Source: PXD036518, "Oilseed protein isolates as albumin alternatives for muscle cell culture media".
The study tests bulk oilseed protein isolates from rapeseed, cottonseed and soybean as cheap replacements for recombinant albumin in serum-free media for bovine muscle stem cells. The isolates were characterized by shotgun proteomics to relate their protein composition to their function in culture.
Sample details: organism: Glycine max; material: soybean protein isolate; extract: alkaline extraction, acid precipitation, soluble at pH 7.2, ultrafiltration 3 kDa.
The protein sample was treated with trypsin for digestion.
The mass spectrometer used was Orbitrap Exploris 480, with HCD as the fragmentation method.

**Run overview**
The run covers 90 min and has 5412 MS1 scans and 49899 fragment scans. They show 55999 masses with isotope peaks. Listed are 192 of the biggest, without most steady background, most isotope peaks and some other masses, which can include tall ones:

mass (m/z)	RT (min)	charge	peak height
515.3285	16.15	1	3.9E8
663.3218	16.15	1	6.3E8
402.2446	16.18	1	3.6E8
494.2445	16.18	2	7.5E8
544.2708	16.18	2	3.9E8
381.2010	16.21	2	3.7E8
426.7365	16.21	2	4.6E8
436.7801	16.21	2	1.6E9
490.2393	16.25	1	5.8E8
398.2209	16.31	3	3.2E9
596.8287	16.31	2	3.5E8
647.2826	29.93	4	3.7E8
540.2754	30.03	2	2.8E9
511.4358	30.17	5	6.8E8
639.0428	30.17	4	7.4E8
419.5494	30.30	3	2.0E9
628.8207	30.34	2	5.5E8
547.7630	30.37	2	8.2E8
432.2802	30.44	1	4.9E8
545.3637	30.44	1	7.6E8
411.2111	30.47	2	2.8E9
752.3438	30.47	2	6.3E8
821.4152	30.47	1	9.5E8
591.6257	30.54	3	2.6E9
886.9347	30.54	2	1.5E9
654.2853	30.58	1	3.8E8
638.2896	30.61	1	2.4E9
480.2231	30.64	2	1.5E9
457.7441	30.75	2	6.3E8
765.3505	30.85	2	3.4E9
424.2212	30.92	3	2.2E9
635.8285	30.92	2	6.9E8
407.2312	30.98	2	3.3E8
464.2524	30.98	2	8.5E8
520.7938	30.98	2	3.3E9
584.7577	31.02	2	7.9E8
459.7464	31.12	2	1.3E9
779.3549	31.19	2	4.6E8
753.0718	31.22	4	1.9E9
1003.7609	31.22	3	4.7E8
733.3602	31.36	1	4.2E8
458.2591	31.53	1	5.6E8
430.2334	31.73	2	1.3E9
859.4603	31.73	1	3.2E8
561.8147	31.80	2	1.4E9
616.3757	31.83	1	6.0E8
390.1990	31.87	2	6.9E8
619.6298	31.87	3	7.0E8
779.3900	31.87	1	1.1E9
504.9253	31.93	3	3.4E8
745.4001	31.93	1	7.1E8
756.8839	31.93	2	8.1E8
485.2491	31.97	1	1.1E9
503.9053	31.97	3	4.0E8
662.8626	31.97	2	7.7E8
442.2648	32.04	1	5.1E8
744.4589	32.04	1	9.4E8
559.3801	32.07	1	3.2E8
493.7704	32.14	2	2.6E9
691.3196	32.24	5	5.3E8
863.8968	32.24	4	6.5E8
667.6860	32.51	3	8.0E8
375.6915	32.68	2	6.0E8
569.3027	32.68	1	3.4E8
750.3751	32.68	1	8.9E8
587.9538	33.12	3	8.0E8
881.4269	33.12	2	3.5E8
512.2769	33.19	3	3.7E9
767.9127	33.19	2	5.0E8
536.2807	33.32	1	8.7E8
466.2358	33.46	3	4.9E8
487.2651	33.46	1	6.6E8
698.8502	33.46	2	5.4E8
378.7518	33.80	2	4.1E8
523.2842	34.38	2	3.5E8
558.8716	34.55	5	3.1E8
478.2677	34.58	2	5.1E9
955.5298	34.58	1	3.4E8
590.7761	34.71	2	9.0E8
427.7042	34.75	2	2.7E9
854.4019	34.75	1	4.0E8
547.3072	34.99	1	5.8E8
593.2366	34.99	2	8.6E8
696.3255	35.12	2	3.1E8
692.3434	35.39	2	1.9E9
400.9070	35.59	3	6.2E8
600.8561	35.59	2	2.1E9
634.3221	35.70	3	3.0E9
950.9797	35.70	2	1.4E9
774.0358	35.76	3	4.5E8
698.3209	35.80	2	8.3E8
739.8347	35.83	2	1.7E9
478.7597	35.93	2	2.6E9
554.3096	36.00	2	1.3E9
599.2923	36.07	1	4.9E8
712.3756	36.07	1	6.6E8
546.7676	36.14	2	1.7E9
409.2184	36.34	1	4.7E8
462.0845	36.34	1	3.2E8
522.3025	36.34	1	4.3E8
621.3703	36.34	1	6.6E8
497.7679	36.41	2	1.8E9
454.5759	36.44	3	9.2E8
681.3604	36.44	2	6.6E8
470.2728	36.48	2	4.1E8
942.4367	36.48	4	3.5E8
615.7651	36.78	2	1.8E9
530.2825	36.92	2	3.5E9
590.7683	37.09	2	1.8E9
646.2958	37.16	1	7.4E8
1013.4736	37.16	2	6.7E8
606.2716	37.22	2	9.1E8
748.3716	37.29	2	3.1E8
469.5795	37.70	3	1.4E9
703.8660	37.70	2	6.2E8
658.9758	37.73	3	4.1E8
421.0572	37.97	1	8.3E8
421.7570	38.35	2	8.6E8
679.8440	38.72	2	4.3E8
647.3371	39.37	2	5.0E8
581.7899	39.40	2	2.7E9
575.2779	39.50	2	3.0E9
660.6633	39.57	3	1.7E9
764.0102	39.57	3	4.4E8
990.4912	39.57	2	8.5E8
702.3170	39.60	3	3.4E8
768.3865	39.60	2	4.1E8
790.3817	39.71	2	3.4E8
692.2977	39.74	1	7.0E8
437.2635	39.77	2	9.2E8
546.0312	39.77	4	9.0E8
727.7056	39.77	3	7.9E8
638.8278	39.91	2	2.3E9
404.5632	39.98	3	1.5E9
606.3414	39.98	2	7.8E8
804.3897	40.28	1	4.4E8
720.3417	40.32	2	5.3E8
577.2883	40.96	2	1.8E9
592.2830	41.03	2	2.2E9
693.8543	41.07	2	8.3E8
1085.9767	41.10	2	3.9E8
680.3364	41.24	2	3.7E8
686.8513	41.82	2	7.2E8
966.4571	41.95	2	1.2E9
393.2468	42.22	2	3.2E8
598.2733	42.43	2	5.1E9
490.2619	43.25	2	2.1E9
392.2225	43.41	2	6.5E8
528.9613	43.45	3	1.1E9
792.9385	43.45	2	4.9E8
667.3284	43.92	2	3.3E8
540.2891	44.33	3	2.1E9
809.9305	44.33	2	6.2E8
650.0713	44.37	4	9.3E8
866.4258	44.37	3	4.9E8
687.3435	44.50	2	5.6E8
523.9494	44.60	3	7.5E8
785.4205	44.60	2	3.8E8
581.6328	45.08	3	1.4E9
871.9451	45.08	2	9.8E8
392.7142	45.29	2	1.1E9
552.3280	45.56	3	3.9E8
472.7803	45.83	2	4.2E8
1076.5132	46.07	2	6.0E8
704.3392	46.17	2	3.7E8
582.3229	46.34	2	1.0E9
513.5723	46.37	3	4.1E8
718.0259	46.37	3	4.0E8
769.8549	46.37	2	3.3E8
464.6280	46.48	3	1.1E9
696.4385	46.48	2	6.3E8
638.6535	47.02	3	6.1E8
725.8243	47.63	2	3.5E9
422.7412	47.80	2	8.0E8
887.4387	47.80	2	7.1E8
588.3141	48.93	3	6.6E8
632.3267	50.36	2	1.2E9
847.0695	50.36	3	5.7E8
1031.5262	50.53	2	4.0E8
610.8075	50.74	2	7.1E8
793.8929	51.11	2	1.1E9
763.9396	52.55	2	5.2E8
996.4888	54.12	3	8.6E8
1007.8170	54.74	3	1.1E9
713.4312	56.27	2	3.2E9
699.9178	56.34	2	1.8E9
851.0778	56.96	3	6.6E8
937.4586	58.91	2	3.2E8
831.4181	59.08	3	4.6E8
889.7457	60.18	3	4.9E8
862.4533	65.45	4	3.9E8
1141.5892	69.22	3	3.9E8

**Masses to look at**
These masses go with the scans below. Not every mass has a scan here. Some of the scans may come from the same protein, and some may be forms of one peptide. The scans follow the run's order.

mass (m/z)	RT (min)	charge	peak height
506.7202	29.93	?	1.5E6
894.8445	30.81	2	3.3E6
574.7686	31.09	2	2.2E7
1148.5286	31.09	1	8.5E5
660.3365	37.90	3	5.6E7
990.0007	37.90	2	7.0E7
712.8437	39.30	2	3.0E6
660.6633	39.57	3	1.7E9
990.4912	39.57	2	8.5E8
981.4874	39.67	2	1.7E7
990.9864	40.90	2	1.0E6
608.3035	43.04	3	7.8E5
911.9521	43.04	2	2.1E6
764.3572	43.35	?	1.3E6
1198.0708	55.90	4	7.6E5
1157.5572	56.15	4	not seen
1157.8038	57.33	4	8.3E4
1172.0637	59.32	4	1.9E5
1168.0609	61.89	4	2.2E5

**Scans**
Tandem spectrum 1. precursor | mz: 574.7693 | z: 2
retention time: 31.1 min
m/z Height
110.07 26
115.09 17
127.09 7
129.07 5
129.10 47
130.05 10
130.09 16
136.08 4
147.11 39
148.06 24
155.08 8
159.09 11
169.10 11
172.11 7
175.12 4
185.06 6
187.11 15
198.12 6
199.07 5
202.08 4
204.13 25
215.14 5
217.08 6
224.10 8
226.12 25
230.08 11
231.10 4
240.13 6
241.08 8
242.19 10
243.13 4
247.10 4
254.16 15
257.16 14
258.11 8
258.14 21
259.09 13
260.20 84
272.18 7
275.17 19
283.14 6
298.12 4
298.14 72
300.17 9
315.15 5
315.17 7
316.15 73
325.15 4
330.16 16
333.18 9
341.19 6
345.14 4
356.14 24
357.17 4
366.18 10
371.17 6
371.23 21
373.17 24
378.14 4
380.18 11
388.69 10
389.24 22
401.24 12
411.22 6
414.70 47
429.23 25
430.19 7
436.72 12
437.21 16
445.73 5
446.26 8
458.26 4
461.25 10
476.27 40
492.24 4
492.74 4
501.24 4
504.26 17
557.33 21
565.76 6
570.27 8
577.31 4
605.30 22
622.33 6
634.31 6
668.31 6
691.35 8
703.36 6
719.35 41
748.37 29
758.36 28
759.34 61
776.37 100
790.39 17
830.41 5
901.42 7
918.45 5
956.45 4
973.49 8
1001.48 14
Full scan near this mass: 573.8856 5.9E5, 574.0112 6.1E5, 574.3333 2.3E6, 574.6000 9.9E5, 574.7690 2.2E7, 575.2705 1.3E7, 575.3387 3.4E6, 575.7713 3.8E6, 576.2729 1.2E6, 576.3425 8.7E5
Ion assignments: 148.06 = y1 +E, 373.17 = y3 +PQ, 430.19 = y4 +G, 254.16 = b2 +RP, 341.19 = b3 +S, 504.26 = b4 +Y, 605.30 = b5 +T, 719.35 = b6 +N, 776.37 = b7 +G, 388.69 = b7^2+, 437.21 = b8^2+ +P, 1001.48 = b9 +Q, 501.24 = b9^2+, 130.05 = y1-18, 258.11 = y2-18, 259.09 = y2-17, 356.14 = y3-17, 758.36 = b7-18, 759.34 = b7-17, 380.18 = b7-17^2+, 492.24 = b9-18^2+, 577.31 = a5, 691.35 = a6, 748.37 = a7, 973.49 = a9, 565.76 = p-18^2+, 283.14 = int(GPQ), 136.08 = imm Y, 492.74 = b9-18^2+ isotope
Matches: {"RPSYTNGPQE": "99%"}
Source protein: Glycinin G1 (GY1, P04776) (or a close relative)

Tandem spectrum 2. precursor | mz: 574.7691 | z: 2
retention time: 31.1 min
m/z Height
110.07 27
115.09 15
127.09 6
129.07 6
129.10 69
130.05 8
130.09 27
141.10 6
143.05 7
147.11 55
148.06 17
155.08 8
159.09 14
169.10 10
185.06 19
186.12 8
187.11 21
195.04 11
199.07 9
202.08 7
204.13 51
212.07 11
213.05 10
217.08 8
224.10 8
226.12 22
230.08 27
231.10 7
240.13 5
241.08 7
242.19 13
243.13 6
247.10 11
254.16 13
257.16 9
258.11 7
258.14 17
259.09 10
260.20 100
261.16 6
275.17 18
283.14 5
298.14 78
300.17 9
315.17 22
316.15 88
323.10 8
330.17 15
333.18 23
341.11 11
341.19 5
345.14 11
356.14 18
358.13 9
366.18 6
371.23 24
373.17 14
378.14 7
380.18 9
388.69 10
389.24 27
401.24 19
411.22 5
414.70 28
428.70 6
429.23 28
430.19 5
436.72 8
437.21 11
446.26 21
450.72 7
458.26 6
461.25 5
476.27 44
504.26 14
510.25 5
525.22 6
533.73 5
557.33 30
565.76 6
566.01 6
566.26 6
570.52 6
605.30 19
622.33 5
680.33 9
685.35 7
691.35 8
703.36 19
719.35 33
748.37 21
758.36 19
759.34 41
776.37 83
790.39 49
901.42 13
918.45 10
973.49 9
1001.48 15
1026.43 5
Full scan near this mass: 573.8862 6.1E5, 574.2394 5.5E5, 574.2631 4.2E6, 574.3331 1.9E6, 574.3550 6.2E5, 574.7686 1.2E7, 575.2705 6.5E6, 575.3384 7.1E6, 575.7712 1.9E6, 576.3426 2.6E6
Same precursor as scan 1 and at about the same time. Recurring here: scan 1's b6, b7, b7^2+, b8^2+, b9, y1, y3 and y4.
Ion assignments: 148.06 = y1 +E, 373.17 = y3 +PQ, 430.19 = y4 +G, 254.16 = b2 +RP, 341.19 = b3 +S, 504.26 = b4 +Y, 605.30 = b5 +T, 719.35 = b6 +N, 776.37 = b7 +G, 388.69 = b7^2+, 437.21 = b8^2+ +P, 1001.48 = b9 +Q, 130.05 = y1-18, 258.11 = y2-18, 259.09 = y2-17, 356.14 = y3-17, 758.36 = b7-18, 759.34 = b7-17, 380.18 = b7-17^2+, 428.70 = b8-17^2+, 691.35 = a6, 748.37 = a7, 973.49 = a9, 565.76 = p-18^2+, 566.26 = p-17^2+, 283.14 = int(GPQ)
Matches: {"RPSYTNGPQE": "99%"}
Source protein: Glycinin G1 (GY1, P04776) (or a close relative)

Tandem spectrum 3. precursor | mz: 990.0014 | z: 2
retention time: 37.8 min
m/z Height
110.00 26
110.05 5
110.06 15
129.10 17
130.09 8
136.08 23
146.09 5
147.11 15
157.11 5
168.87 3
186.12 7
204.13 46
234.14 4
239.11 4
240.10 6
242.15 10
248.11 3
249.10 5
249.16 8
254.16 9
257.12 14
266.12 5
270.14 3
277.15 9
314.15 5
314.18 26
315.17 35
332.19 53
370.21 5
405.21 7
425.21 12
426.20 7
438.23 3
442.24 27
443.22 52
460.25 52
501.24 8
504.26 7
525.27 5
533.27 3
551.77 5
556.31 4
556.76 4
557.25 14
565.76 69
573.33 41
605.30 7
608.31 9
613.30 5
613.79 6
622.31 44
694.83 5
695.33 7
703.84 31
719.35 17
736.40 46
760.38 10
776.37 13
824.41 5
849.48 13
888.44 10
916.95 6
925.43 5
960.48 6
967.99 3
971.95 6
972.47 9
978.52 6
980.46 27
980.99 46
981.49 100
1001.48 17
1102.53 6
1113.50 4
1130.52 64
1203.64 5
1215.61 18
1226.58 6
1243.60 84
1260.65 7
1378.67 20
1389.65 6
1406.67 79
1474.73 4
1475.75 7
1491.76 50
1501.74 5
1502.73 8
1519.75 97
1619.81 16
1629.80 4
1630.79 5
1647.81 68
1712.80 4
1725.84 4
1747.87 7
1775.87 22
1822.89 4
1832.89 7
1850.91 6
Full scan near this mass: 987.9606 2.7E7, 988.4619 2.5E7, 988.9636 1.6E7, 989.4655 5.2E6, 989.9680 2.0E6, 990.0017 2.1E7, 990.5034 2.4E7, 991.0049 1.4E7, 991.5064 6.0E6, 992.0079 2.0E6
Compared with scan 1, this peptide measures about 830.46 Da heavier. Shared peaks include scan 1's b2, b4, b5, b6, b7, b9 and b9^2+. Moved by the same mass: scan 1's y1 to 978.52 (y8 here), y3 to 1203.64 (y10 here), y4 to 1260.65 (y11 here).
Ion assignments: 147.11 = y1 +K, 204.13 = y2 +G, 332.19 = y3 +Q, 460.25 = y4 +Q, 573.33 = y5 +I, 736.40 = y6 +Y, 849.48 = y7 +I, 978.52 = y8 +E, 1203.64 = y10 +PQ, 1260.65 = y11 +G, 1475.75 = y13 +TN, 1725.84 = y15 +SY, 1822.89 = y16 +P, 254.16 = b2 +RP, 504.26 = b4 +SY, 605.30 = b5 +T, 719.35 = b6 +N, 776.37 = b7 +G, 1001.48 = b9 +PQ, 501.24 = b9^2+, 1130.52 = b10 +E, 565.76 = b10^2+, 1243.60 = b11 +I, 622.31 = b11^2+, 1406.67 = b12 +Y, 703.84 = b12^2+, 1519.75 = b13 +I, 760.38 = b13^2+, 1647.81 = b14 +Q, 824.41 = b14^2+, 1775.87 = b15 +Q, 888.44 = b15^2+, 1832.89 = b16 +G, 916.95 = b16^2+, 129.10 = y1-18, 130.09 = y1-17, 186.12 = y2-18, 314.18 = y3-18, 315.17 = y3-17, 442.24 = y4-18, 443.22 = y4-17, 556.31 = y5-17, 1113.50 = b10-17, 556.76 = b10-18^2+, 557.25 = b10-17^2+, 1226.58 = b11-17, 613.30 = b11-18^2+, 613.79 = b11-17^2+, 1389.65 = b12-17, 694.83 = b12-18^2+, 695.33 = b12-17^2+, 1501.74 = b13-18, 1502.73 = b13-17, 1629.80 = b14-18, 1630.79 = b14-17, 1102.53 = a10, 1215.61 = a11, 1378.67 = a12, 1491.76 = a13, 1619.81 = a14, 1747.87 = a15, 980.99 = p-18^2+, 981.49 = p-17^2+, 242.15 = int(IQ), 249.16 = int(IY-28), 257.12 = int(QQ), 277.15 = int(IY), 314.15 = int(QQG), 370.21 = int(IQQ), 405.21 = int(YIQ), 533.27 = int(YIQQ), 136.08 = imm Y
Matches: {"RPSYTNGPQEIYIQQGK": "99%"}
Source protein: Glycinin G1 (GY1, P04776)

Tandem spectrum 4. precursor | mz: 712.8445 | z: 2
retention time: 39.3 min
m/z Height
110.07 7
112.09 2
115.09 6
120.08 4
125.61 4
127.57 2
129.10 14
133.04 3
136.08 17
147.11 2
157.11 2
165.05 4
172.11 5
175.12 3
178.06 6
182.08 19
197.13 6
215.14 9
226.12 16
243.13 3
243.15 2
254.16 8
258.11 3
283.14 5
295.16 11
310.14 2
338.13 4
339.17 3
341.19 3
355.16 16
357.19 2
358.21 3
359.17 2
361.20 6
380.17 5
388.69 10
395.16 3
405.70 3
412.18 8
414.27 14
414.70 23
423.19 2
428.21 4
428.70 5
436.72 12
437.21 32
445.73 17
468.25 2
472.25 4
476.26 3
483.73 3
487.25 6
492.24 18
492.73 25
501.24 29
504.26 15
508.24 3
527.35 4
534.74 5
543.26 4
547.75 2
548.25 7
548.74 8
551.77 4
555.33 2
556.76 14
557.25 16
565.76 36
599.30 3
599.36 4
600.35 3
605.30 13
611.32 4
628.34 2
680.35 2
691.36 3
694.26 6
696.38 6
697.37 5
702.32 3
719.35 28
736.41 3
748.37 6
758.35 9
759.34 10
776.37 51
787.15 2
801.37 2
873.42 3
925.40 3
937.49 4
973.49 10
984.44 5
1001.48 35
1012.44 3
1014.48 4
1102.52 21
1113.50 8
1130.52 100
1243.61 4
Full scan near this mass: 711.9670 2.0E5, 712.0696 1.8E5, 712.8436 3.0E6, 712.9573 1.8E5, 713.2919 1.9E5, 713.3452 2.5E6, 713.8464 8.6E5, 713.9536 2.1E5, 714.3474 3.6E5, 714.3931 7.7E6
Compared with scan 1, the neutral mass is about 276.15 Da heavier. Recurring here: scan 1's b4, b5, b6, b7, b7^2+, b8^2+, b9 and b9^2+.
Ion assignments: 182.08 = y1 +Y, 295.16 = y2 +I, 254.16 = b2 +RP, 341.19 = b3 +S, 504.26 = b4 +Y, 605.30 = b5 +T, 719.35 = b6 +N, 776.37 = b7 +G, 388.69 = b7^2+, 873.42 = b8 +P, 437.21 = b8^2+, 1001.48 = b9 +Q, 501.24 = b9^2+, 1130.52 = b10 +E, 565.76 = b10^2+, 1243.61 = b11 +I, 702.32 = b6-17, 758.35 = b7-18, 759.34 = b7-17, 380.17 = b7-17^2+, 428.21 = b8-18^2+, 428.70 = b8-17^2+, 984.44 = b9-17, 492.24 = b9-18^2+, 492.73 = b9-17^2+, 1113.50 = b10-17, 556.76 = b10-18^2+, 557.25 = b10-17^2+, 476.26 = a4, 748.37 = a7, 973.49 = a9, 1102.52 = a10, 215.14 = int(EI-28), 226.12 = int(PQ), 243.13 = int(EI), 258.11 = int(QE), 283.14 = int(GPQ), 355.16 = int(PQE), 412.18 = int(GPQE), 468.25 = int(PQEI), 112.09 = imm R-17, 136.08 = imm Y
Matches: {"RPSYTNGPQEIY": "99%"}
Source protein: Glycinin G1 (GY1, P04776) (or a close relative)

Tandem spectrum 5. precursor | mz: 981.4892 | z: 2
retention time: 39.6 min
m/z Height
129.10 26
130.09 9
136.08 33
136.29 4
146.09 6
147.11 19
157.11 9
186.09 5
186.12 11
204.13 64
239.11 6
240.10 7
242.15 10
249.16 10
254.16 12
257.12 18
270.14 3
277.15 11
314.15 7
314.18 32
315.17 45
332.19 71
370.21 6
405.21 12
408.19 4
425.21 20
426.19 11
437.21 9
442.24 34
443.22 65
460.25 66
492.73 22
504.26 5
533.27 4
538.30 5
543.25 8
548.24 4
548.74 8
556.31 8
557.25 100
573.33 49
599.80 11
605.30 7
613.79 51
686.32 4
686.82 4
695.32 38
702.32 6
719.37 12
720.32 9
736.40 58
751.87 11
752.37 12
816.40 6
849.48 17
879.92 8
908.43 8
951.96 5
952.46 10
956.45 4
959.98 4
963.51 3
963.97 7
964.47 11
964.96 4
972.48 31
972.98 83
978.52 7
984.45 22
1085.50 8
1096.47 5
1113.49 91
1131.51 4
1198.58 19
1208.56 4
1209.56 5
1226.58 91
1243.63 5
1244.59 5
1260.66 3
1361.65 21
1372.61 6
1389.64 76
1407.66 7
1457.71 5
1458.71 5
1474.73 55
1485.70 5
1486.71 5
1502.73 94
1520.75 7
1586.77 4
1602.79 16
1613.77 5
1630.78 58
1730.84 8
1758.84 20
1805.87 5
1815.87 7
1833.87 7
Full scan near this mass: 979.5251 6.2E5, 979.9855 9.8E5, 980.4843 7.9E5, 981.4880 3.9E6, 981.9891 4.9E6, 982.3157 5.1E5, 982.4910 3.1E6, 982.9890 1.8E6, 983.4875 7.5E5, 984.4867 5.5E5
Compared with scan 3, this peptide measures about 17.02 Da lighter. Shared peaks include scan 3's y2, y3, y4, y5, y6, y7, y8 and y11. Shifted by that mass, divided by the ion's charge: scan 3's b6 to 702.32, b9 to 984.45, b9^2+ to 492.73, b10 to 1113.49, b10^2+ to 557.25.
Ion assignments: 147.11 = y1 +K, 204.13 = y2 +G, 332.19 = y3 +Q, 460.25 = y4 +Q, 573.33 = y5 +I, 736.40 = y6 +Y, 849.48 = y7 +I, 978.52 = y8 +E, 1260.66 = y11 +GPQ, 1458.71 = y13 +TN(-nh3), 1805.87 = y16 +PSY, 254.16 = b2 +RP, 504.26 = b4 +SY, 605.30 = b5 +T, 702.32 = b6 +N(-nh3), 984.45 = b9 +GPQ, 492.73 = b9^2+, 1113.49 = b10 +E, 557.25 = b10^2+, 1226.58 = b11 +I, 613.79 = b11^2+, 1389.64 = b12 +Y, 695.32 = b12^2+, 1502.73 = b13 +I, 751.87 = b13^2+, 1630.78 = b14 +Q, 1758.84 = b15 +Q, 879.92 = b15^2+, 1815.87 = b16 +G, 908.43 = b16^2+, 129.10 = y1-18, 130.09 = y1-17, 186.12 = y2-18, 314.18 = y3-18, 315.17 = y3-17, 442.24 = y4-18, 443.22 = y4-17, 556.31 = y5-17, 719.37 = y6-17, 1243.63 = y11-17, 1096.47 = b10-17, 548.24 = b10-18^2+, 548.74 = b10-17^2+, 1208.56 = b11-18, 1209.56 = b11-17, 1372.61 = b12-17, 686.32 = b12-18^2+, 686.82 = b12-17^2+, 1485.70 = b13-17, 1613.77 = b14-17, 956.45 = a9, 1085.50 = a10, 1198.58 = a11, 1361.65 = a12, 1474.73 = a13, 1602.79 = a14, 1730.84 = a15, 972.48 = p-18^2+, 972.98 = p-17^2+, 186.09 = int(QG), 242.15 = int(IQ), 249.16 = int(IY-28), 257.12 = int(QQ), 277.15 = int(IY), 314.15 = int(QQG), 370.21 = int(IQQ), 405.21 = int(YIQ), 533.27 = int(YIQQ), 136.08 = imm Y, 752.37 = b13^2+ isotope, 1486.71 = b13-17 isotope
Matches: {"RPSYTN(-nh3)GPQEIYIQQGK": "55%", "RPSYTNGPQ(-nh3)EIYIQQGK": "20%", "something unlisted": "25%"}
Source protein: Glycinin G1 (GY1, P04776), if the peptide is right

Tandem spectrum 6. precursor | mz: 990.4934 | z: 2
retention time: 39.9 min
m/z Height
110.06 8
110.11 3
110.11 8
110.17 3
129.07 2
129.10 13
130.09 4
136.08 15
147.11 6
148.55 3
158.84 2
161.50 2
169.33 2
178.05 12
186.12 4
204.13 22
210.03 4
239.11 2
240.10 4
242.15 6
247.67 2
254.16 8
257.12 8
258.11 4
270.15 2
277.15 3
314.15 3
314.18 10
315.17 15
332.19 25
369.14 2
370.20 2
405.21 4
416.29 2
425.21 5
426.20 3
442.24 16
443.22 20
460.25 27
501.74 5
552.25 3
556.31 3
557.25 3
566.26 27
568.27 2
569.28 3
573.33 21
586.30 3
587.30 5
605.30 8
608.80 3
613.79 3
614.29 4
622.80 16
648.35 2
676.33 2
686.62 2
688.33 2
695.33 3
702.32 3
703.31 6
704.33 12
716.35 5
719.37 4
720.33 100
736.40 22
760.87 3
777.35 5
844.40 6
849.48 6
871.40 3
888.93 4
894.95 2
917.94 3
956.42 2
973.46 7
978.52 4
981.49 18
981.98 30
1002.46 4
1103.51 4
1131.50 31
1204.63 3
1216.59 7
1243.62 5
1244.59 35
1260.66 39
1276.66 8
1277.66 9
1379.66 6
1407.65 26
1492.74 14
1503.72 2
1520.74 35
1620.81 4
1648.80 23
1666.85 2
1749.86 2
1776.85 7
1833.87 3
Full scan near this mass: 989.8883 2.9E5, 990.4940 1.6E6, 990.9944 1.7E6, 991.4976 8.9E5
Relative to scan 3, this peptide measures about 0.98 Da heavier. Recurring here: that scan's y2, y3, y4, y5, y6, y7, y8 and y11. Shifted by that mass, divided by the ion's charge: scan 3's b6 to 720.33, b7 to 777.35, b9 to 1002.46, b9^2+ to 501.74, b10 to 1131.50.
Ion assignments: 147.11 = y1 +K, 204.13 = y2 +G, 332.19 = y3 +Q, 460.25 = y4 +Q, 573.33 = y5 +I, 736.40 = y6 +Y, 849.48 = y7 +I, 978.52 = y8 +E, 1260.66 = y11 +GPQ, 254.16 = b2 +RP, 605.30 = b5 +SYT, 720.33 = b6 +N(deam), 777.35 = b7 +G, 1002.46 = b9 +PQ, 501.74 = b9^2+, 1131.50 = b10 +E, 566.26 = b10^2+, 1244.59 = b11 +I, 622.80 = b11^2+, 1407.65 = b12 +Y, 704.33 = b12^2+, 1520.74 = b13 +I, 760.87 = b13^2+, 1648.80 = b14 +Q, 1776.85 = b15 +Q, 888.93 = b15^2+, 1833.87 = b16 +G, 129.10 = y1-18, 130.09 = y1-17, 186.12 = y2-18, 314.18 = y3-18, 315.17 = y3-17, 442.24 = y4-18, 443.22 = y4-17, 556.31 = y5-17, 719.37 = y6-17, 1243.62 = y11-17, 702.32 = b6-18, 703.31 = b6-17, 557.25 = b10-18^2+, 613.79 = b11-18^2+, 614.29 = b11-17^2+, 695.33 = b12-18^2+, 1503.72 = b13-17, 1103.51 = a10, 1216.59 = a11, 1379.66 = a12, 1492.74 = a13, 981.49 = p-18^2+, 981.98 = p-17^2+, 240.10 = int(QE-18), 242.15 = int(IQ), 257.12 = int(QQ), 258.11 = int(QE), 277.15 = int(IY), 314.15 = int(QQG), 405.21 = int(YIQ), 136.08 = imm Y
Matches: {"RPSYTN(deam)GPQEIYIQQGK": "99%"}
Source protein: Glycinin G1 (GY1, P04776)

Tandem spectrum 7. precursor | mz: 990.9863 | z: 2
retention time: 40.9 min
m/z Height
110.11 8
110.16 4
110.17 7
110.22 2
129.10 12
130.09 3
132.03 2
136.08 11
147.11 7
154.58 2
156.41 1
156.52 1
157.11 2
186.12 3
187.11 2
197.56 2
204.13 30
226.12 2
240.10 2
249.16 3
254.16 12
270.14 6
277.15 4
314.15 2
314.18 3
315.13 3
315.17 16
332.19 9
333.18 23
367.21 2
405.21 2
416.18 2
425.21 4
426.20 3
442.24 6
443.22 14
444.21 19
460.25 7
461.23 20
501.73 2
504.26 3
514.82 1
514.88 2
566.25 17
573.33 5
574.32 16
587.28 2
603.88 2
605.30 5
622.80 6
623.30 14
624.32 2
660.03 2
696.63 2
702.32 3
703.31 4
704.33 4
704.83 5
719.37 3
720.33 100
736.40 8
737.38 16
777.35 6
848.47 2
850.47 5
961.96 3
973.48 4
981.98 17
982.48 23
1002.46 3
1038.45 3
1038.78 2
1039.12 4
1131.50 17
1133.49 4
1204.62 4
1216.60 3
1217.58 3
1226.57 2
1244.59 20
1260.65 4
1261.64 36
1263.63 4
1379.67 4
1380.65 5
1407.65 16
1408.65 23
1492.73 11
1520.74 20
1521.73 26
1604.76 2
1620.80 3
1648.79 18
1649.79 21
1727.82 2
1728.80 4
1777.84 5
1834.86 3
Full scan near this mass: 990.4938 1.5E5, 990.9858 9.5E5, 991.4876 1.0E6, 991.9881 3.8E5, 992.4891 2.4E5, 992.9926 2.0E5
Against scan 6, the neutral mass is about 0.99 Da heavier. The peaks in common include that scan's b11, b11^2+, b12, b12^2+, b13, y1, y2 and y3. Shifted by that mass: that scan's b14 to 1649.79, b15 to 1777.84, b16 to 1834.86, y4 to 461.23, y5 to 574.32.
Ion assignments: 147.11 = y1 +K, 204.13 = y2 +G, 332.19 = y3 +Q, 461.23 = y4 +Q(deam), 574.32 = y5 +I, 737.38 = y6 +Y, 850.47 = y7 +I, 1204.62 = y10 +PQE, 1261.64 = y11 +G, 1727.82 = y15, 254.16 = b2 +RP, 504.26 = b4 +SY, 605.30 = b5 +T, 720.33 = b6 +N(deam), 777.35 = b7 +G, 1002.46 = b9 +PQ, 501.73 = b9^2+, 1131.50 = b10 +E, 566.25 = b10^2+, 1244.59 = b11 +I, 622.80 = b11^2+, 1407.65 = b12 +Y, 704.33 = b12^2+, 1520.74 = b13 +I, 1649.79 = b14 +Q(deam), 1777.84 = b15 +Q, 1834.86 = b16 +G, 129.10 = y1-18, 130.09 = y1-17, 186.12 = y2-18, 187.11 = y2-17, 314.18 = y3-18, 315.17 = y3-17, 443.22 = y4-18, 444.21 = y4-17, 702.32 = b6-18, 703.31 = b6-17, 1226.57 = b11-18, 1216.60 = a11, 1379.67 = a12, 1492.73 = a13, 981.98 = p-18^2+, 982.48 = p-17^2+, 226.12 = int(PQ), 249.16 = int(IY-28), 277.15 = int(IY), 315.13 = int(Q(deam)QG), 136.08 = imm Y, 1408.65 = b12 isotope
Matches: {"RPSYTN(deam)GPQEIYIQ(deam)QGK": "60%", "RPSYTN(deam)GPQEIYIQQ(deam)GK": "35%"}
Source protein: Glycinin G1 (GY1, P04776)

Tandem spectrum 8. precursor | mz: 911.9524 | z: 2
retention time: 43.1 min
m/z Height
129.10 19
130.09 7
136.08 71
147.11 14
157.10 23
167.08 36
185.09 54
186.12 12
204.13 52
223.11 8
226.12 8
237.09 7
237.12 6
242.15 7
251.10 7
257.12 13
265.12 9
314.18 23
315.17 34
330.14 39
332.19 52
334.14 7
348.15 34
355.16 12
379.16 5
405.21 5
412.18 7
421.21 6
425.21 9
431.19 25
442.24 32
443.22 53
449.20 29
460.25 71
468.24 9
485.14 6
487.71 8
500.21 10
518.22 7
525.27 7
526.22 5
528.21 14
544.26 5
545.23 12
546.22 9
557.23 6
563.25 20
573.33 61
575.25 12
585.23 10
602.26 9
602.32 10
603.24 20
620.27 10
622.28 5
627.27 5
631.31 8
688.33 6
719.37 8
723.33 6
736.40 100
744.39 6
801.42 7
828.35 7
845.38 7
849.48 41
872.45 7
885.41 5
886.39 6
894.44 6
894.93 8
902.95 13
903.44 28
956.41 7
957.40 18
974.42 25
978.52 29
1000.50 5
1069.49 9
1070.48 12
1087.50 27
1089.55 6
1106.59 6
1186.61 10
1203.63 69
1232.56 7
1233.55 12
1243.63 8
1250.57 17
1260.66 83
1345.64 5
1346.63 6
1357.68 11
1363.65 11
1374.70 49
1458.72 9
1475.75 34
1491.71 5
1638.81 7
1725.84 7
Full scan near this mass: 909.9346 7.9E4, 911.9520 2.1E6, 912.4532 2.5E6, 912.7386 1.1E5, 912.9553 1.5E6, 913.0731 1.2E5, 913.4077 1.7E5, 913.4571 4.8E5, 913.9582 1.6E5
Relative to scan 3, the neutral mass is about 156.10 Da lighter. Shared peaks include scan 3's y5, y6, y7, y8, y10, y11, y13 and y15. Moved by the same mass: scan 3's b4 to 348.15 (b3 here), b5 to 449.20 (b4 here), b6 to 563.25 (b5 here), b7 to 620.27 (b6 here), b9 to 845.38 (b8 here).
Ion assignments: 147.11 = y1 +K, 204.13 = y2 +G, 332.19 = y3 +Q, 460.25 = y4 +Q, 573.33 = y5 +I, 736.40 = y6 +Y, 849.48 = y7 +I, 978.52 = y8 +E, 1106.59 = y9 +Q, 1203.63 = y10 +P, 602.32 = y10^2+, 1260.66 = y11 +G, 1374.70 = y12 +N, 1475.75 = y13 +T, 1638.81 = y14 +Y, 1725.84 = y15 +S, 185.09 = b2 +PS, 348.15 = b3 +Y, 449.20 = b4 +T, 563.25 = b5 +N, 620.27 = b6 +G, 845.38 = b8 +PQ, 974.42 = b9 +E, 1087.50 = b10 +I, 1250.57 = b11 +Y, 1363.65 = b12 +I, 1491.71 = b13 +Q, 129.10 = y1-18, 130.09 = y1-17, 186.12 = y2-18, 314.18 = y3-18, 315.17 = y3-17, 442.24 = y4-18, 443.22 = y4-17, 719.37 = y6-17, 1089.55 = y9-17, 1186.61 = y10-17, 1243.63 = y11-17, 1357.68 = y12-17, 1458.72 = y13-17, 167.08 = b2-18, 330.14 = b3-18, 431.19 = b4-18, 545.23 = b5-18, 546.22 = b5-17, 602.26 = b6-18, 603.24 = b6-17, 828.35 = b8-17, 956.41 = b9-18, 957.40 = b9-17, 1069.49 = b10-18, 1070.48 = b10-17, 1232.56 = b11-18, 1233.55 = b11-17, 1345.64 = b12-18, 1346.63 = b12-17, 157.10 = a2, 421.21 = a4, 902.95 = p-18^2+, 903.44 = p-17^2+, 223.11 = int(SY-28), 226.12 = int(PQ), 237.12 = int(YT-28), 242.15 = int(IQ), 251.10 = int(SY), 257.12 = int(QQ), 265.12 = int(YT), 355.16 = int(PQE), 379.16 = int(YTN), 405.21 = int(YIQ), 412.18 = int(GPQE), 468.24 = int(PQEI), 631.31 = int(PQEIY), 744.39 = int(PQEIYI), 136.08 = imm Y
Matches: {"PSYTNGPQEIYIQQGK": "99%"}
Source protein: Glycinin G1 (GY1, P04776)

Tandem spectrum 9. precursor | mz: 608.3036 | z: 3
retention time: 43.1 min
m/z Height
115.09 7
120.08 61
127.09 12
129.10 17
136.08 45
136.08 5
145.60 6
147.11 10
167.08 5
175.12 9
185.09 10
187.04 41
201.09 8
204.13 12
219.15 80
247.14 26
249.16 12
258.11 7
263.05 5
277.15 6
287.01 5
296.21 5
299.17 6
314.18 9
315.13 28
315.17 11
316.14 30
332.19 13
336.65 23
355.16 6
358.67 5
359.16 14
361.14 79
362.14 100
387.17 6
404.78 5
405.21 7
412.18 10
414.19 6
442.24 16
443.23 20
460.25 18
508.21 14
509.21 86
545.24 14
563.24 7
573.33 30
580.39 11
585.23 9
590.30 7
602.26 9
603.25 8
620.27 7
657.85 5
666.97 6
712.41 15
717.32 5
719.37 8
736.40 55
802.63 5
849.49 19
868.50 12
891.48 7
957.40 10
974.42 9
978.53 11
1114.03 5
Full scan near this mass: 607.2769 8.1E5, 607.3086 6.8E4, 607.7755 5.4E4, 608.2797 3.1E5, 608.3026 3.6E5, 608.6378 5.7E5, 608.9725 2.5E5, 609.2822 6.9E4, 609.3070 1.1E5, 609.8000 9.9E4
Same neutral mass as scan 8, at another charge and at about the same time. Recurring here: scan 8's y1, y2, y3, y4, y5, y6, y7 and y8.
Ion assignments: 147.11 = y1 +K, 204.13 = y2 +G, 332.19 = y3 +Q, 460.25 = y4 +Q, 573.33 = y5 +I, 736.40 = y6 +Y, 849.49 = y7 +I, 978.53 = y8 +E, 185.09 = b2 +PS, 563.24 = b5 +YTN, 620.27 = b6 +G, 717.32 = b7 +P, 974.42 = b9 +QE, 129.10 = y1-18, 314.18 = y3-18, 315.17 = y3-17, 442.24 = y4-18, 443.23 = y4-17, 719.37 = y6-17, 167.08 = b2-18, 602.26 = b6-18, 603.25 = b6-17, 957.40 = b9-17, 355.16 = int(PQE), 405.21 = int(YIQ), 412.18 = int(GPQE), 136.08 = imm Y
Matches: {"PSYTNGPQEIYIQQGK": "99%"}
Source protein: Glycinin G1 (GY1, P04776)

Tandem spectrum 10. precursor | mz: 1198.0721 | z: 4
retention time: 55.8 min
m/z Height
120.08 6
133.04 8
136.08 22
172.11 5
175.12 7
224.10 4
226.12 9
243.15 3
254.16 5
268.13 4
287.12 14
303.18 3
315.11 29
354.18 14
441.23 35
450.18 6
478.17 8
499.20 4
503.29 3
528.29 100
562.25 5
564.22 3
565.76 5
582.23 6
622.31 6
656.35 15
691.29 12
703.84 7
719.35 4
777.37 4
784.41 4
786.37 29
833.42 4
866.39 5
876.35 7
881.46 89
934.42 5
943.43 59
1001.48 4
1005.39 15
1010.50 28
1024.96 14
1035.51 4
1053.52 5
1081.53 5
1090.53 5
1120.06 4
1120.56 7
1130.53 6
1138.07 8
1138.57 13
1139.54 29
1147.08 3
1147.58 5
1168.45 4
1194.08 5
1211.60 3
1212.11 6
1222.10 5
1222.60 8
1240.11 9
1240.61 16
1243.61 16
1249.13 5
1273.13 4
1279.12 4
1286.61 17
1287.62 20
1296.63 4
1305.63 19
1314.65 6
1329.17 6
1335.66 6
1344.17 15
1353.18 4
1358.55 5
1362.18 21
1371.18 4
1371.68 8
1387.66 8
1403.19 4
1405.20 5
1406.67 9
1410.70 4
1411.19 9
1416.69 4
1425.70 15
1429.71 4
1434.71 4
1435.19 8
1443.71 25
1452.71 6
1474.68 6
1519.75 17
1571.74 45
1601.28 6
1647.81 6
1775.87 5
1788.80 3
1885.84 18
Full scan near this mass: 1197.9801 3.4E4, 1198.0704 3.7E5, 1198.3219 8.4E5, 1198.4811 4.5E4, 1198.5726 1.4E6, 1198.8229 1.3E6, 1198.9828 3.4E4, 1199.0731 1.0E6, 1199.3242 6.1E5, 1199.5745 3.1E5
Against scan 3, this peptide measures about 2810.27 Da heavier. Recurring here: scan 3's b10^2+, b11, b11^2+, b12, b12^2+, b13, b14 and b15.
Ion assignments: 175.12 = y1 +R, 303.18 = y2 +Q, 528.29 = y4 +PQ, 656.35 = y5 +Q, 784.41 = y6 +Q, 881.46 = y7 +P, 441.23 = y7^2+, 1010.50 = y8 +E, 1139.54 = y9 +E, 1286.61 = y10 +F, 1387.66 = y11 +T, 1474.68 = y12 +S, 1571.74 = y13 +P, 786.37 = y13^2+, 866.39 = y14^2+ +C(cam), 1788.80 = y15 +G, 1885.84 = y16 +P, 943.43 = y16^2+, 1024.96 = y17^2+ +Y, 254.16 = b2 +RP, 719.35 = b6, 1001.48 = b9 +GPQ, 1130.53 = b10 +E, 565.76 = b10^2+, 1243.61 = b11 +I, 622.31 = b11^2+, 1406.67 = b12 +Y, 703.84 = b12^2+, 1519.75 = b13 +I, 1647.81 = b14 +Q, 1775.87 = b15 +Q, 1090.53 = b18^2+ +GK(hex)G, 1147.08 = b19^2+ +I, 1249.13 = b21^2+ +FG, 1314.65 = b22^2+ +M, 1371.18 = b23^2+ +I, 1452.71 = b24^2+ +Y, 777.37 = y13-18^2+, 934.42 = y16-18^2+, 1053.52 = b17-17^2+, 1081.53 = b18-18^2+, 1138.07 = b19-18^2+, 1138.57 = b19-17^2+, 1211.60 = b20-18^2+, 1240.11 = b21-18^2+, 1240.61 = b21-17^2+, 1362.18 = b23-18^2+, 1443.71 = b24-18^2+, 226.12 = int(PQ), 315.11 = int(PGC(cam)), 354.18 = int(PQQ), 478.17 = int(YPGC(cam)), 499.20 = int(PGC(cam)PS), 562.25 = int(PSTFE), 691.29 = int(PSTFEE), 120.08 = imm F, 133.04 = imm C(cam), 136.08 = imm Y, 1147.58 = b19^2+ isotope, 1212.11 = b20-18^2+ isotope, 1287.62 = y10 isotope, 1371.68 = b23^2+ isotope
Matches: {"RPSYTNGPQEIYIQQGK(hex)GIFGMIYPGC(cam)PSTFEEPQQPQQR": "85%", "something unlisted": "15%"}
Source protein: Glycinin G1 (GY1, P04776)

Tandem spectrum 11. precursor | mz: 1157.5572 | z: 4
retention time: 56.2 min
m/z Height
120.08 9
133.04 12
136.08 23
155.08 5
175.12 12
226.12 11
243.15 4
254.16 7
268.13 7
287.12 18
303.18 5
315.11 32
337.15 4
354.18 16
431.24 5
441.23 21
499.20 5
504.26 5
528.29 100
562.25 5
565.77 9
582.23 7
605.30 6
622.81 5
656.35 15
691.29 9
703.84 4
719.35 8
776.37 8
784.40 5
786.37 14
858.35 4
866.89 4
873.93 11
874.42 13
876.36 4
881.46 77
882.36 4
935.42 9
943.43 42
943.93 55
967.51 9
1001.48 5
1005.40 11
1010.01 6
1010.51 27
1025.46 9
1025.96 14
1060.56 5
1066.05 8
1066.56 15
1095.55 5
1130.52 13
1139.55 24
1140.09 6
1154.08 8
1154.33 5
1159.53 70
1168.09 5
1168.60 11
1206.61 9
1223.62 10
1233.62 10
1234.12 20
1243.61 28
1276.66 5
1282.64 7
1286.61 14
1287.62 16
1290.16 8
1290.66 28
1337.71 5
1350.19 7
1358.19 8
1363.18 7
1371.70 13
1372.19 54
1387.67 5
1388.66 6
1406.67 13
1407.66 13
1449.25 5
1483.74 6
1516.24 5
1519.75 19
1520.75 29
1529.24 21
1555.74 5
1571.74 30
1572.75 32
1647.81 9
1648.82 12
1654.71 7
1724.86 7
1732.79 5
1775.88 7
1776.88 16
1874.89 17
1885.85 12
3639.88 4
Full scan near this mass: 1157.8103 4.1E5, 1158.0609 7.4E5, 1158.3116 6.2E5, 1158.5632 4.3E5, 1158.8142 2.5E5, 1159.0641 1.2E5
Relative to scan 10, this peptide measures about 162.06 Da lighter. The peaks in common include that scan's y8, y9, y10, y11, y13, y13^2+, y16 and y16^2+. Shifted by that mass, divided by the ion's charge: scan 10's b19^2+ to 1066.05, b21^2+ to 1168.09, b22^2+ to 1233.62, b23^2+ to 1290.16, b24^2+ to 1371.70.
Ion assignments: 175.12 = y1 +R, 303.18 = y2 +Q, 431.24 = y3 +Q, 528.29 = y4 +P, 656.35 = y5 +Q, 784.40 = y6 +Q, 881.46 = y7 +P, 441.23 = y7^2+, 1010.51 = y8 +E, 1139.55 = y9 +E, 1286.61 = y10 +F, 1387.67 = y11 +T, 1571.74 = y13 +PS, 786.37 = y13^2+, 1885.85 = y16 +PGC(cam), 943.43 = y16^2+, 254.16 = b2 +RP, 504.26 = b4 +SY, 605.30 = b5 +T, 719.35 = b6 +N, 776.37 = b7 +G, 1001.48 = b9 +PQ, 1130.52 = b10 +E, 565.77 = b10^2+, 1243.61 = b11 +I, 1406.67 = b12 +Y, 703.84 = b12^2+, 1519.75 = b13 +I, 1647.81 = b14 +Q, 1775.88 = b15 +Q, 1066.05 = b19^2+, 1168.09 = b21^2+ +FG, 1233.62 = b22^2+ +M, 1290.16 = b23^2+ +I, 1371.70 = b24^2+ +Y, 1388.66 = b12-18, 1363.18 = b24-17^2+, 155.08 = int(GP), 226.12 = int(PQ), 243.15 = int(GKG), 315.11 = int(PGC(cam)), 354.18 = int(PQQ), 499.20 = int(PGC(cam)PS), 562.25 = int(PSTFE), 691.29 = int(PSTFEE), 120.08 = imm F, 133.04 = imm C(cam), 136.08 = imm Y, 943.93 = y16^2+ isotope, 1066.56 = b19^2+ isotope, 1168.60 = b21^2+ isotope, 1234.12 = b22^2+ isotope, 1287.62 = y10 isotope, 1520.75 = b13 isotope, 1572.75 = y13 isotope, 1648.82 = b14 isotope
Matches: {"RPSYTNGPQEIYIQQGKGIFGMIYPGC(cam)PSTFEEPQQPQQR": "99%"}
Source protein: Glycinin G1 (GY1, P04776)

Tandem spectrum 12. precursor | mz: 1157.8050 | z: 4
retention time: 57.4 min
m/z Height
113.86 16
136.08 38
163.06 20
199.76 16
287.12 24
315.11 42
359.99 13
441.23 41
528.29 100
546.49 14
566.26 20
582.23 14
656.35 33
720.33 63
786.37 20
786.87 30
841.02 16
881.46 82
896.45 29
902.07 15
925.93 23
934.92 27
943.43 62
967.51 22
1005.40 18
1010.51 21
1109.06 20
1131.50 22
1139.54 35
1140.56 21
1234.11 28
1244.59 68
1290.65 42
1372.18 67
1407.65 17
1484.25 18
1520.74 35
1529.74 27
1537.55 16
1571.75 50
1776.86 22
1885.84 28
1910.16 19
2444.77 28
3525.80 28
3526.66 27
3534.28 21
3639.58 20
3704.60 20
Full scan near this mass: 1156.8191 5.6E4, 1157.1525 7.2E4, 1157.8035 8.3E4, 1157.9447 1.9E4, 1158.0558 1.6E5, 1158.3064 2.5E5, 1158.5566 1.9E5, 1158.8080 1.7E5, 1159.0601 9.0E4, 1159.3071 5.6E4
Relative to scan 11, the neutral mass is about 0.99 Da heavier. The peaks in common include scan 11's y7, y7^2+, y8, y9, y13, y13^2+, y16 and y16^2+. Shifted by that mass, divided by the ion's charge: that scan's b6 to 720.33, b10 to 1131.50, b10^2+ to 566.26, b11 to 1244.59, b12 to 1407.65.
Ion assignments: 528.29 = y4, 656.35 = y5 +Q, 881.46 = y7 +PQ, 441.23 = y7^2+, 1010.51 = y8 +E, 1139.54 = y9 +E, 1571.75 = y13, 786.37 = y13^2+, 1885.84 = y16 +PGC(cam), 943.43 = y16^2+, 720.33 = b6, 1131.50 = b10, 566.26 = b10^2+, 1244.59 = b11 +I, 1407.65 = b12 +Y, 1520.74 = b13 +I, 1776.86 = b15 +QQ, 1234.11 = b22^2+, 1290.65 = b23^2+ +I, 1372.18 = b24^2+ +Y, 934.92 = y16-17^2+, 315.11 = int(PGC(cam)), 136.08 = imm Y, 786.87 = y13^2+ isotope
Matches: {"RPSYTN(deam)GPQEIYIQQGKGIFGMIYPGC(cam)PSTFEEPQQPQQR": "85%", "something unlisted": "15%"}
Source protein: Glycinin G1 (GY1, P04776)

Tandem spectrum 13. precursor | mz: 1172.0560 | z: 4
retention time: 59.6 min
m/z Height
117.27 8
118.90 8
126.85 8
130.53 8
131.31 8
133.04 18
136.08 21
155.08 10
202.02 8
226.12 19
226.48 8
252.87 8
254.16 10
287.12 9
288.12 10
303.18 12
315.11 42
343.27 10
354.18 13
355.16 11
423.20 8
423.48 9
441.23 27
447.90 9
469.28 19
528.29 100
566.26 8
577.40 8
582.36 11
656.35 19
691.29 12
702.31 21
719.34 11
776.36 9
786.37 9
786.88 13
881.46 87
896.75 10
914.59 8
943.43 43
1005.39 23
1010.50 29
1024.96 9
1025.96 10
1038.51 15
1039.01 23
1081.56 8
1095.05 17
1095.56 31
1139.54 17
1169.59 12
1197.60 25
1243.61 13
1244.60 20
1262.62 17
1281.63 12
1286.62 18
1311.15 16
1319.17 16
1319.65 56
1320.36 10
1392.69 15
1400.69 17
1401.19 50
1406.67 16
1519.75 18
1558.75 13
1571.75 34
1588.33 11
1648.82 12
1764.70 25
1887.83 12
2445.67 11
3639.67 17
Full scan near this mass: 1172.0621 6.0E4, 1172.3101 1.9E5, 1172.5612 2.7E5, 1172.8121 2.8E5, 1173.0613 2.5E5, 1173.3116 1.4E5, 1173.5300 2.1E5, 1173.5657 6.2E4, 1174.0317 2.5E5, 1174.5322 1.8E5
Ion assignments: 303.18 = y2 +QR, 528.29 = y4 +PQ, 656.35 = y5 +Q, 881.46 = y7 +PQ, 441.23 = y7^2+, 1010.50 = y8 +E, 1139.54 = y9 +E, 1286.62 = y10 +F, 1571.75 = y13 +PST, 786.37 = y13^2+, 943.43 = y16^2+ +PGC(cam), 1024.96 = y17^2+ +Y, 254.16 = b2 +RP, 719.34 = b6, 776.36 = b7 +G, 1243.61 = b11, 1406.67 = b12 +Y, 1519.75 = b13 +I, 1038.51 = b18^2+, 1095.05 = b19^2+ +I, 1262.62 = b22^2+ +FGM, 1319.17 = b23^2+ +I, 1400.69 = b24^2+ +Y, 155.08 = int(GP), 226.12 = int(PQ), 315.11 = int(PGC(cam)), 354.18 = int(PQQ), 355.16 = int(PQE), 691.29 = int(PSTFEE), 133.04 = imm C(cam), 136.08 = imm Y, 786.88 = y13^2+ isotope, 1039.01 = b18^2+ isotope, 1095.56 = b19^2+ isotope, 1244.60 = b11 isotope, 1401.19 = b24^2+ isotope
Matches: {"RPSYTNGPQEIYIQQGK(cm)GIFGMIYPGC(cam)PSTFEEPQQPQQR": "35%", "something unlisted": "65%"}
Source protein: Glycinin G1 (GY1, P04776), if the peptide is right

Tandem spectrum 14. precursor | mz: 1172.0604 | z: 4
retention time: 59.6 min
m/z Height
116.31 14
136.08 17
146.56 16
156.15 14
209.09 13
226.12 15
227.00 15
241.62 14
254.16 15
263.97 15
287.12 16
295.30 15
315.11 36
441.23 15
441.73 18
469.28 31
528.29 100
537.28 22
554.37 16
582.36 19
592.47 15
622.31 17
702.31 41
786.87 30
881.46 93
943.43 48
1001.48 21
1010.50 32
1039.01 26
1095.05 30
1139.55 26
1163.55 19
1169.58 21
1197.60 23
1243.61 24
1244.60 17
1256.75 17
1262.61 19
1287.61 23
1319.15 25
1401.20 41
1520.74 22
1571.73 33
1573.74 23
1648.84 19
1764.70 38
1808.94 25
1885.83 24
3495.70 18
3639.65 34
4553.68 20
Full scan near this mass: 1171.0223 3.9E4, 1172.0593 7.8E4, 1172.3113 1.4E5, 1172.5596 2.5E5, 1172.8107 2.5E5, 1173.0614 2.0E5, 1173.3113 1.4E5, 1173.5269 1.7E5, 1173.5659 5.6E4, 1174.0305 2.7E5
Ion assignments: 528.29 = y4, 881.46 = y7 +PQQ, 441.23 = y7^2+, 1010.50 = y8 +E, 1139.55 = y9 +E, 1571.73 = y13, 1885.83 = y16 +PGC(cam), 943.43 = y16^2+, 254.16 = b2 +RP, 1001.48 = b9, 1243.61 = b11 +EI, 622.31 = b11^2+, 1095.05 = b19^2+, 1262.61 = b22^2+ +FGM, 1319.15 = b23^2+ +I, 226.12 = int(PQ), 315.11 = int(PGC(cam)), 136.08 = imm Y
Matches: {"RPSYTNGPQEIYIQQGK(cm)GIFGMIYPGC(cam)PSTFEEPQQPQQR": "35%", "something unlisted": "65%"}
Source protein: Glycinin G1 (GY1, P04776), if the peptide is right

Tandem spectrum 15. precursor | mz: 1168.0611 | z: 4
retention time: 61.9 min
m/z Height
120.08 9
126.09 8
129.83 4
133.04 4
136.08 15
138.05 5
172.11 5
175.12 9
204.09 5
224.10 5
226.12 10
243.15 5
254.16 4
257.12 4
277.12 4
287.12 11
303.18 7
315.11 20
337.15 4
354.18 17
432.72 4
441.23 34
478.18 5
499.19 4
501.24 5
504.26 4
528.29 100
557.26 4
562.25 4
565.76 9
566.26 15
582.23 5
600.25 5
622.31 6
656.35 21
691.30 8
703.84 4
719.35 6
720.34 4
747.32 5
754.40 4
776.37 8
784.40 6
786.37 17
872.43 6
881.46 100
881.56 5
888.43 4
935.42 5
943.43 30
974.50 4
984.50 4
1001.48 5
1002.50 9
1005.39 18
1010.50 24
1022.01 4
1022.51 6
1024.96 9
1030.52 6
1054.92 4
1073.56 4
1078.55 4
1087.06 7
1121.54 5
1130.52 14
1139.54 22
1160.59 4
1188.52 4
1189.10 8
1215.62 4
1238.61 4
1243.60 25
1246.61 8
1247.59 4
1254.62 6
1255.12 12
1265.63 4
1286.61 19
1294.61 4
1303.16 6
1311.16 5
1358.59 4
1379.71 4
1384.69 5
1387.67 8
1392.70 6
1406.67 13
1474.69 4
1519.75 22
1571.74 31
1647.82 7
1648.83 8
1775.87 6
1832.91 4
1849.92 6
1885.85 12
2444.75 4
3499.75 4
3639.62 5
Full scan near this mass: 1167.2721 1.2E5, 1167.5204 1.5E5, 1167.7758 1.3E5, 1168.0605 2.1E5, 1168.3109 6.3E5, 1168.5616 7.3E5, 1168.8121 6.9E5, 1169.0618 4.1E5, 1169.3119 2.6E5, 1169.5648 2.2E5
Compared with scan 11, this peptide measures about 42.02 Da heavier. Recurring here: scan 11's y8, y9, y10, y11, y13, y13^2+, y16 and y16^2+. Shifted by that mass, divided by the ion's charge: scan 11's b19^2+ to 1087.06, b21^2+ to 1189.10, b22^2+ to 1254.62, b23^2+ to 1311.16, b24^2+ to 1392.70.
Ion assignments: 175.12 = y1 +R, 303.18 = y2 +Q, 528.29 = y4 +PQ, 656.35 = y5 +Q, 784.40 = y6 +Q, 881.46 = y7 +P, 441.23 = y7^2+, 1010.50 = y8 +E, 1139.54 = y9 +E, 1286.61 = y10 +F, 1387.67 = y11 +T, 1474.69 = y12 +S, 1571.74 = y13 +P, 786.37 = y13^2+, 1885.85 = y16 +PGC(cam), 943.43 = y16^2+, 1024.96 = y17^2+ +Y, 254.16 = b2 +RP, 504.26 = b4 +SY, 719.35 = b6 +TN, 776.37 = b7 +G, 1001.48 = b9 +PQ, 501.24 = b9^2+, 1130.52 = b10 +E, 565.76 = b10^2+, 1243.60 = b11 +I, 622.31 = b11^2+, 1406.67 = b12 +Y, 703.84 = b12^2+, 1519.75 = b13 +I, 1647.82 = b14 +Q, 1775.87 = b15 +Q, 888.43 = b15^2+, 1832.91 = b16 +G, 1030.52 = b18^2+ +K(ac)G, 1087.06 = b19^2+ +I, 1160.59 = b20^2+ +F, 1189.10 = b21^2+ +G, 1254.62 = b22^2+ +M, 1311.16 = b23^2+ +I, 1392.70 = b24^2+ +Y, 432.72 = y7-17^2+, 1121.54 = y9-18, 557.26 = b10-17^2+, 1022.01 = b18-17^2+, 1078.55 = b19-17^2+, 226.12 = int(PQ), 257.12 = int(QQ), 277.12 = int(FE), 315.11 = int(PGC(cam)), 354.18 = int(PQQ), 478.18 = int(YPGC(cam)), 499.19 = int(PGC(cam)PS), 562.25 = int(PSTFE), 600.25 = int(PGC(cam)PST), 691.30 = int(PSTFEE), 120.08 = imm F, 126.09 = imm K(ac)-17, 133.04 = imm C(cam), 136.08 = imm Y, 1022.51 = b18-17^2+ isotope, 1255.12 = b22^2+ isotope, 1648.83 = b14 isotope
Matches: {"RPSYTNGPQEIYIQQGK(ac)GIFGMIYPGC(cam)PSTFEEPQQPQQR": "80%", "something unlisted": "20%"}
Source protein: Glycinin G1 (GY1, P04776), if the peptide is right

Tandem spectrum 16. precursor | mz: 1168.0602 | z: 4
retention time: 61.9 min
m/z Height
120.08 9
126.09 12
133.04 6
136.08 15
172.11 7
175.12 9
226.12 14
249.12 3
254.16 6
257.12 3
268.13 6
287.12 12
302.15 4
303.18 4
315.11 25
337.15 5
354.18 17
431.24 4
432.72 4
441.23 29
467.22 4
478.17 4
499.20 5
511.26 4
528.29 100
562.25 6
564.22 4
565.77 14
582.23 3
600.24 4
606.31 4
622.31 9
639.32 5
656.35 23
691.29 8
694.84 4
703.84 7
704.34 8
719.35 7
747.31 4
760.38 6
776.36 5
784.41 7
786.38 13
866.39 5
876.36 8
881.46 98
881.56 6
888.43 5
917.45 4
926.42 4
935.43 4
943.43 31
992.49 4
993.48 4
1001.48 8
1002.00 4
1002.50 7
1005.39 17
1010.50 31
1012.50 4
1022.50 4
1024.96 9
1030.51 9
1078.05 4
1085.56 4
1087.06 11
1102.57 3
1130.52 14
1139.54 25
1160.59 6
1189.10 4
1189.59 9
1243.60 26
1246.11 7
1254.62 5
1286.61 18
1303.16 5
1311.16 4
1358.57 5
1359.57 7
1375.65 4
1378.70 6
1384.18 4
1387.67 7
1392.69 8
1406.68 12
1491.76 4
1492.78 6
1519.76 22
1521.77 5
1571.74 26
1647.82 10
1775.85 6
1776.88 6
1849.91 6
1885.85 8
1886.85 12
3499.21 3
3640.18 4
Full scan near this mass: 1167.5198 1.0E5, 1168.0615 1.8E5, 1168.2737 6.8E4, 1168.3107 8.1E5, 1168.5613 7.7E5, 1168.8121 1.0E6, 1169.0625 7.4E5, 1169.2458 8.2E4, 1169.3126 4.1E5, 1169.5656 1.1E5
Against scan 11, this peptide measures about 42.01 Da heavier. Recurring here: scan 11's y8, y9, y10, y11, y13, y13^2+, y16 and y16^2+. Moved by the same mass, divided by the ion's charge: that scan's b19^2+ to 1087.06, b21^2+ to 1189.10, b22^2+ to 1254.62, b23^2+ to 1311.16, b24^2+ to 1392.69.
Ion assignments: 175.12 = y1 +R, 303.18 = y2 +Q, 431.24 = y3 +Q, 528.29 = y4 +P, 656.35 = y5 +Q, 784.41 = y6 +Q, 881.46 = y7 +P, 441.23 = y7^2+, 1010.50 = y8 +E, 1139.54 = y9 +E, 1286.61 = y10 +F, 1387.67 = y11 +T, 1571.74 = y13 +PS, 786.38 = y13^2+, 866.39 = y14^2+ +C(cam), 1885.85 = y16 +PG, 943.43 = y16^2+, 1024.96 = y17^2+ +Y, 254.16 = b2 +RP, 719.35 = b6, 776.36 = b7 +G, 1001.48 = b9 +PQ, 1130.52 = b10 +E, 565.77 = b10^2+, 1243.60 = b11 +I, 622.31 = b11^2+, 1406.68 = b12 +Y, 703.84 = b12^2+, 1519.76 = b13 +I, 760.38 = b13^2+, 1647.82 = b14 +Q, 888.43 = b15^2+ +Q, 1002.00 = b17^2+ +GK(ac), 1030.51 = b18^2+ +G, 1087.06 = b19^2+ +I, 1160.59 = b20^2+ +F, 1189.10 = b21^2+ +G, 1254.62 = b22^2+ +M, 1311.16 = b23^2+ +I, 1392.69 = b24^2+ +Y, 511.26 = y4-17, 639.32 = y5-17, 432.72 = y7-17^2+, 992.49 = y8-18, 993.48 = y8-17, 694.84 = b12-18^2+, 1078.05 = b19-18^2+, 1246.11 = b22-17^2+, 1384.18 = b24-17^2+, 1491.76 = a13, 226.12 = int(PQ), 249.12 = int(TF), 257.12 = int(QQ), 302.15 = int(GMI), 315.11 = int(PGC(cam)), 354.18 = int(PQQ), 478.17 = int(YPGC(cam)), 499.20 = int(PGC(cam)PS), 562.25 = int(PSTFE), 600.24 = int(PGC(cam)PST), 691.29 = int(PSTFEE), 120.08 = imm F, 126.09 = imm K(ac)-17, 133.04 = imm C(cam), 136.08 = imm Y, 704.34 = b12^2+ isotope, 1002.50 = b17^2+ isotope, 1189.59 = b21^2+ isotope, 1886.85 = y16 isotope
Matches: {"RPSYTNGPQEIYIQQGK(ac)GIFGMIYPGC(cam)PSTFEEPQQPQQR": "85%", "something unlisted": "15%"}
Source protein: Glycinin G1 (GY1, P04776)

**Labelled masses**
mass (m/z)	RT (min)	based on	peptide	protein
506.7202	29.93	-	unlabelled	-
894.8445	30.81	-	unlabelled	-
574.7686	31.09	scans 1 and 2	RPSYTNGPQE	GY1 (or a close relative)
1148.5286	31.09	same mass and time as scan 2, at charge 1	RPSYTNGPQE	GY1 (or a close relative)
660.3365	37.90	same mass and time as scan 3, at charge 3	RPSYTNGPQEIYIQQGK	GY1
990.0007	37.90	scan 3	RPSYTNGPQEIYIQQGK	GY1
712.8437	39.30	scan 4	RPSYTNGPQEIY	GY1 (or a close relative)
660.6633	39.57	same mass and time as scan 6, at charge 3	RPSYTN(deam)GPQEIYIQQGK	GY1
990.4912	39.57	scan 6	RPSYTN(deam)GPQEIYIQQGK	GY1
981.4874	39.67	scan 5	RPSYTN(-nh3)GPQEIYIQQGK (uncertain)	GY1, if the peptide is right
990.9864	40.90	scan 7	RPSYTN(deam)GPQEIYIQ(deam)QGK (site uncertain)	GY1
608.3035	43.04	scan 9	PSYTNGPQEIYIQQGK	GY1
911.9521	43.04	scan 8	PSYTNGPQEIYIQQGK	GY1
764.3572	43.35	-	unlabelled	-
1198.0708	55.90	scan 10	RPSYTNGPQEIYIQQGK(hex)GIFGMIYPGC(cam)PSTFEEPQQPQQR	GY1
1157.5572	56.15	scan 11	RPSYTNGPQEIYIQQGKGIFGMIYPGC(cam)PSTFEEPQQPQQR	GY1
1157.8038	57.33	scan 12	RPSYTN(deam)GPQEIYIQQGKGIFGMIYPGC(cam)PSTFEEPQQPQQR	GY1
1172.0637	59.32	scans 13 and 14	RPSYTNGPQEIYIQQGK(cm)GIFGMIYPGC(cam)PSTFEEPQQPQQR (only a guess)	GY1, if the peptide is right
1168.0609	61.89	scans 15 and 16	RPSYTNGPQEIYIQQGK(ac)GIFGMIYPGC(cam)PSTFEEPQQPQQR	GY1

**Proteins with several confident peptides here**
- Scans 1, 2, 3, 4, 6, 7, 8, 9, 10, 11, 12 and 16: 5 peptides of Glycinin G1 (GY1, P04776). These scans cover residues 81-120 of its 495 residues. 2 of the peptides could also come from a close relative. Scans 5, 13, 14 and 15 may belong here too.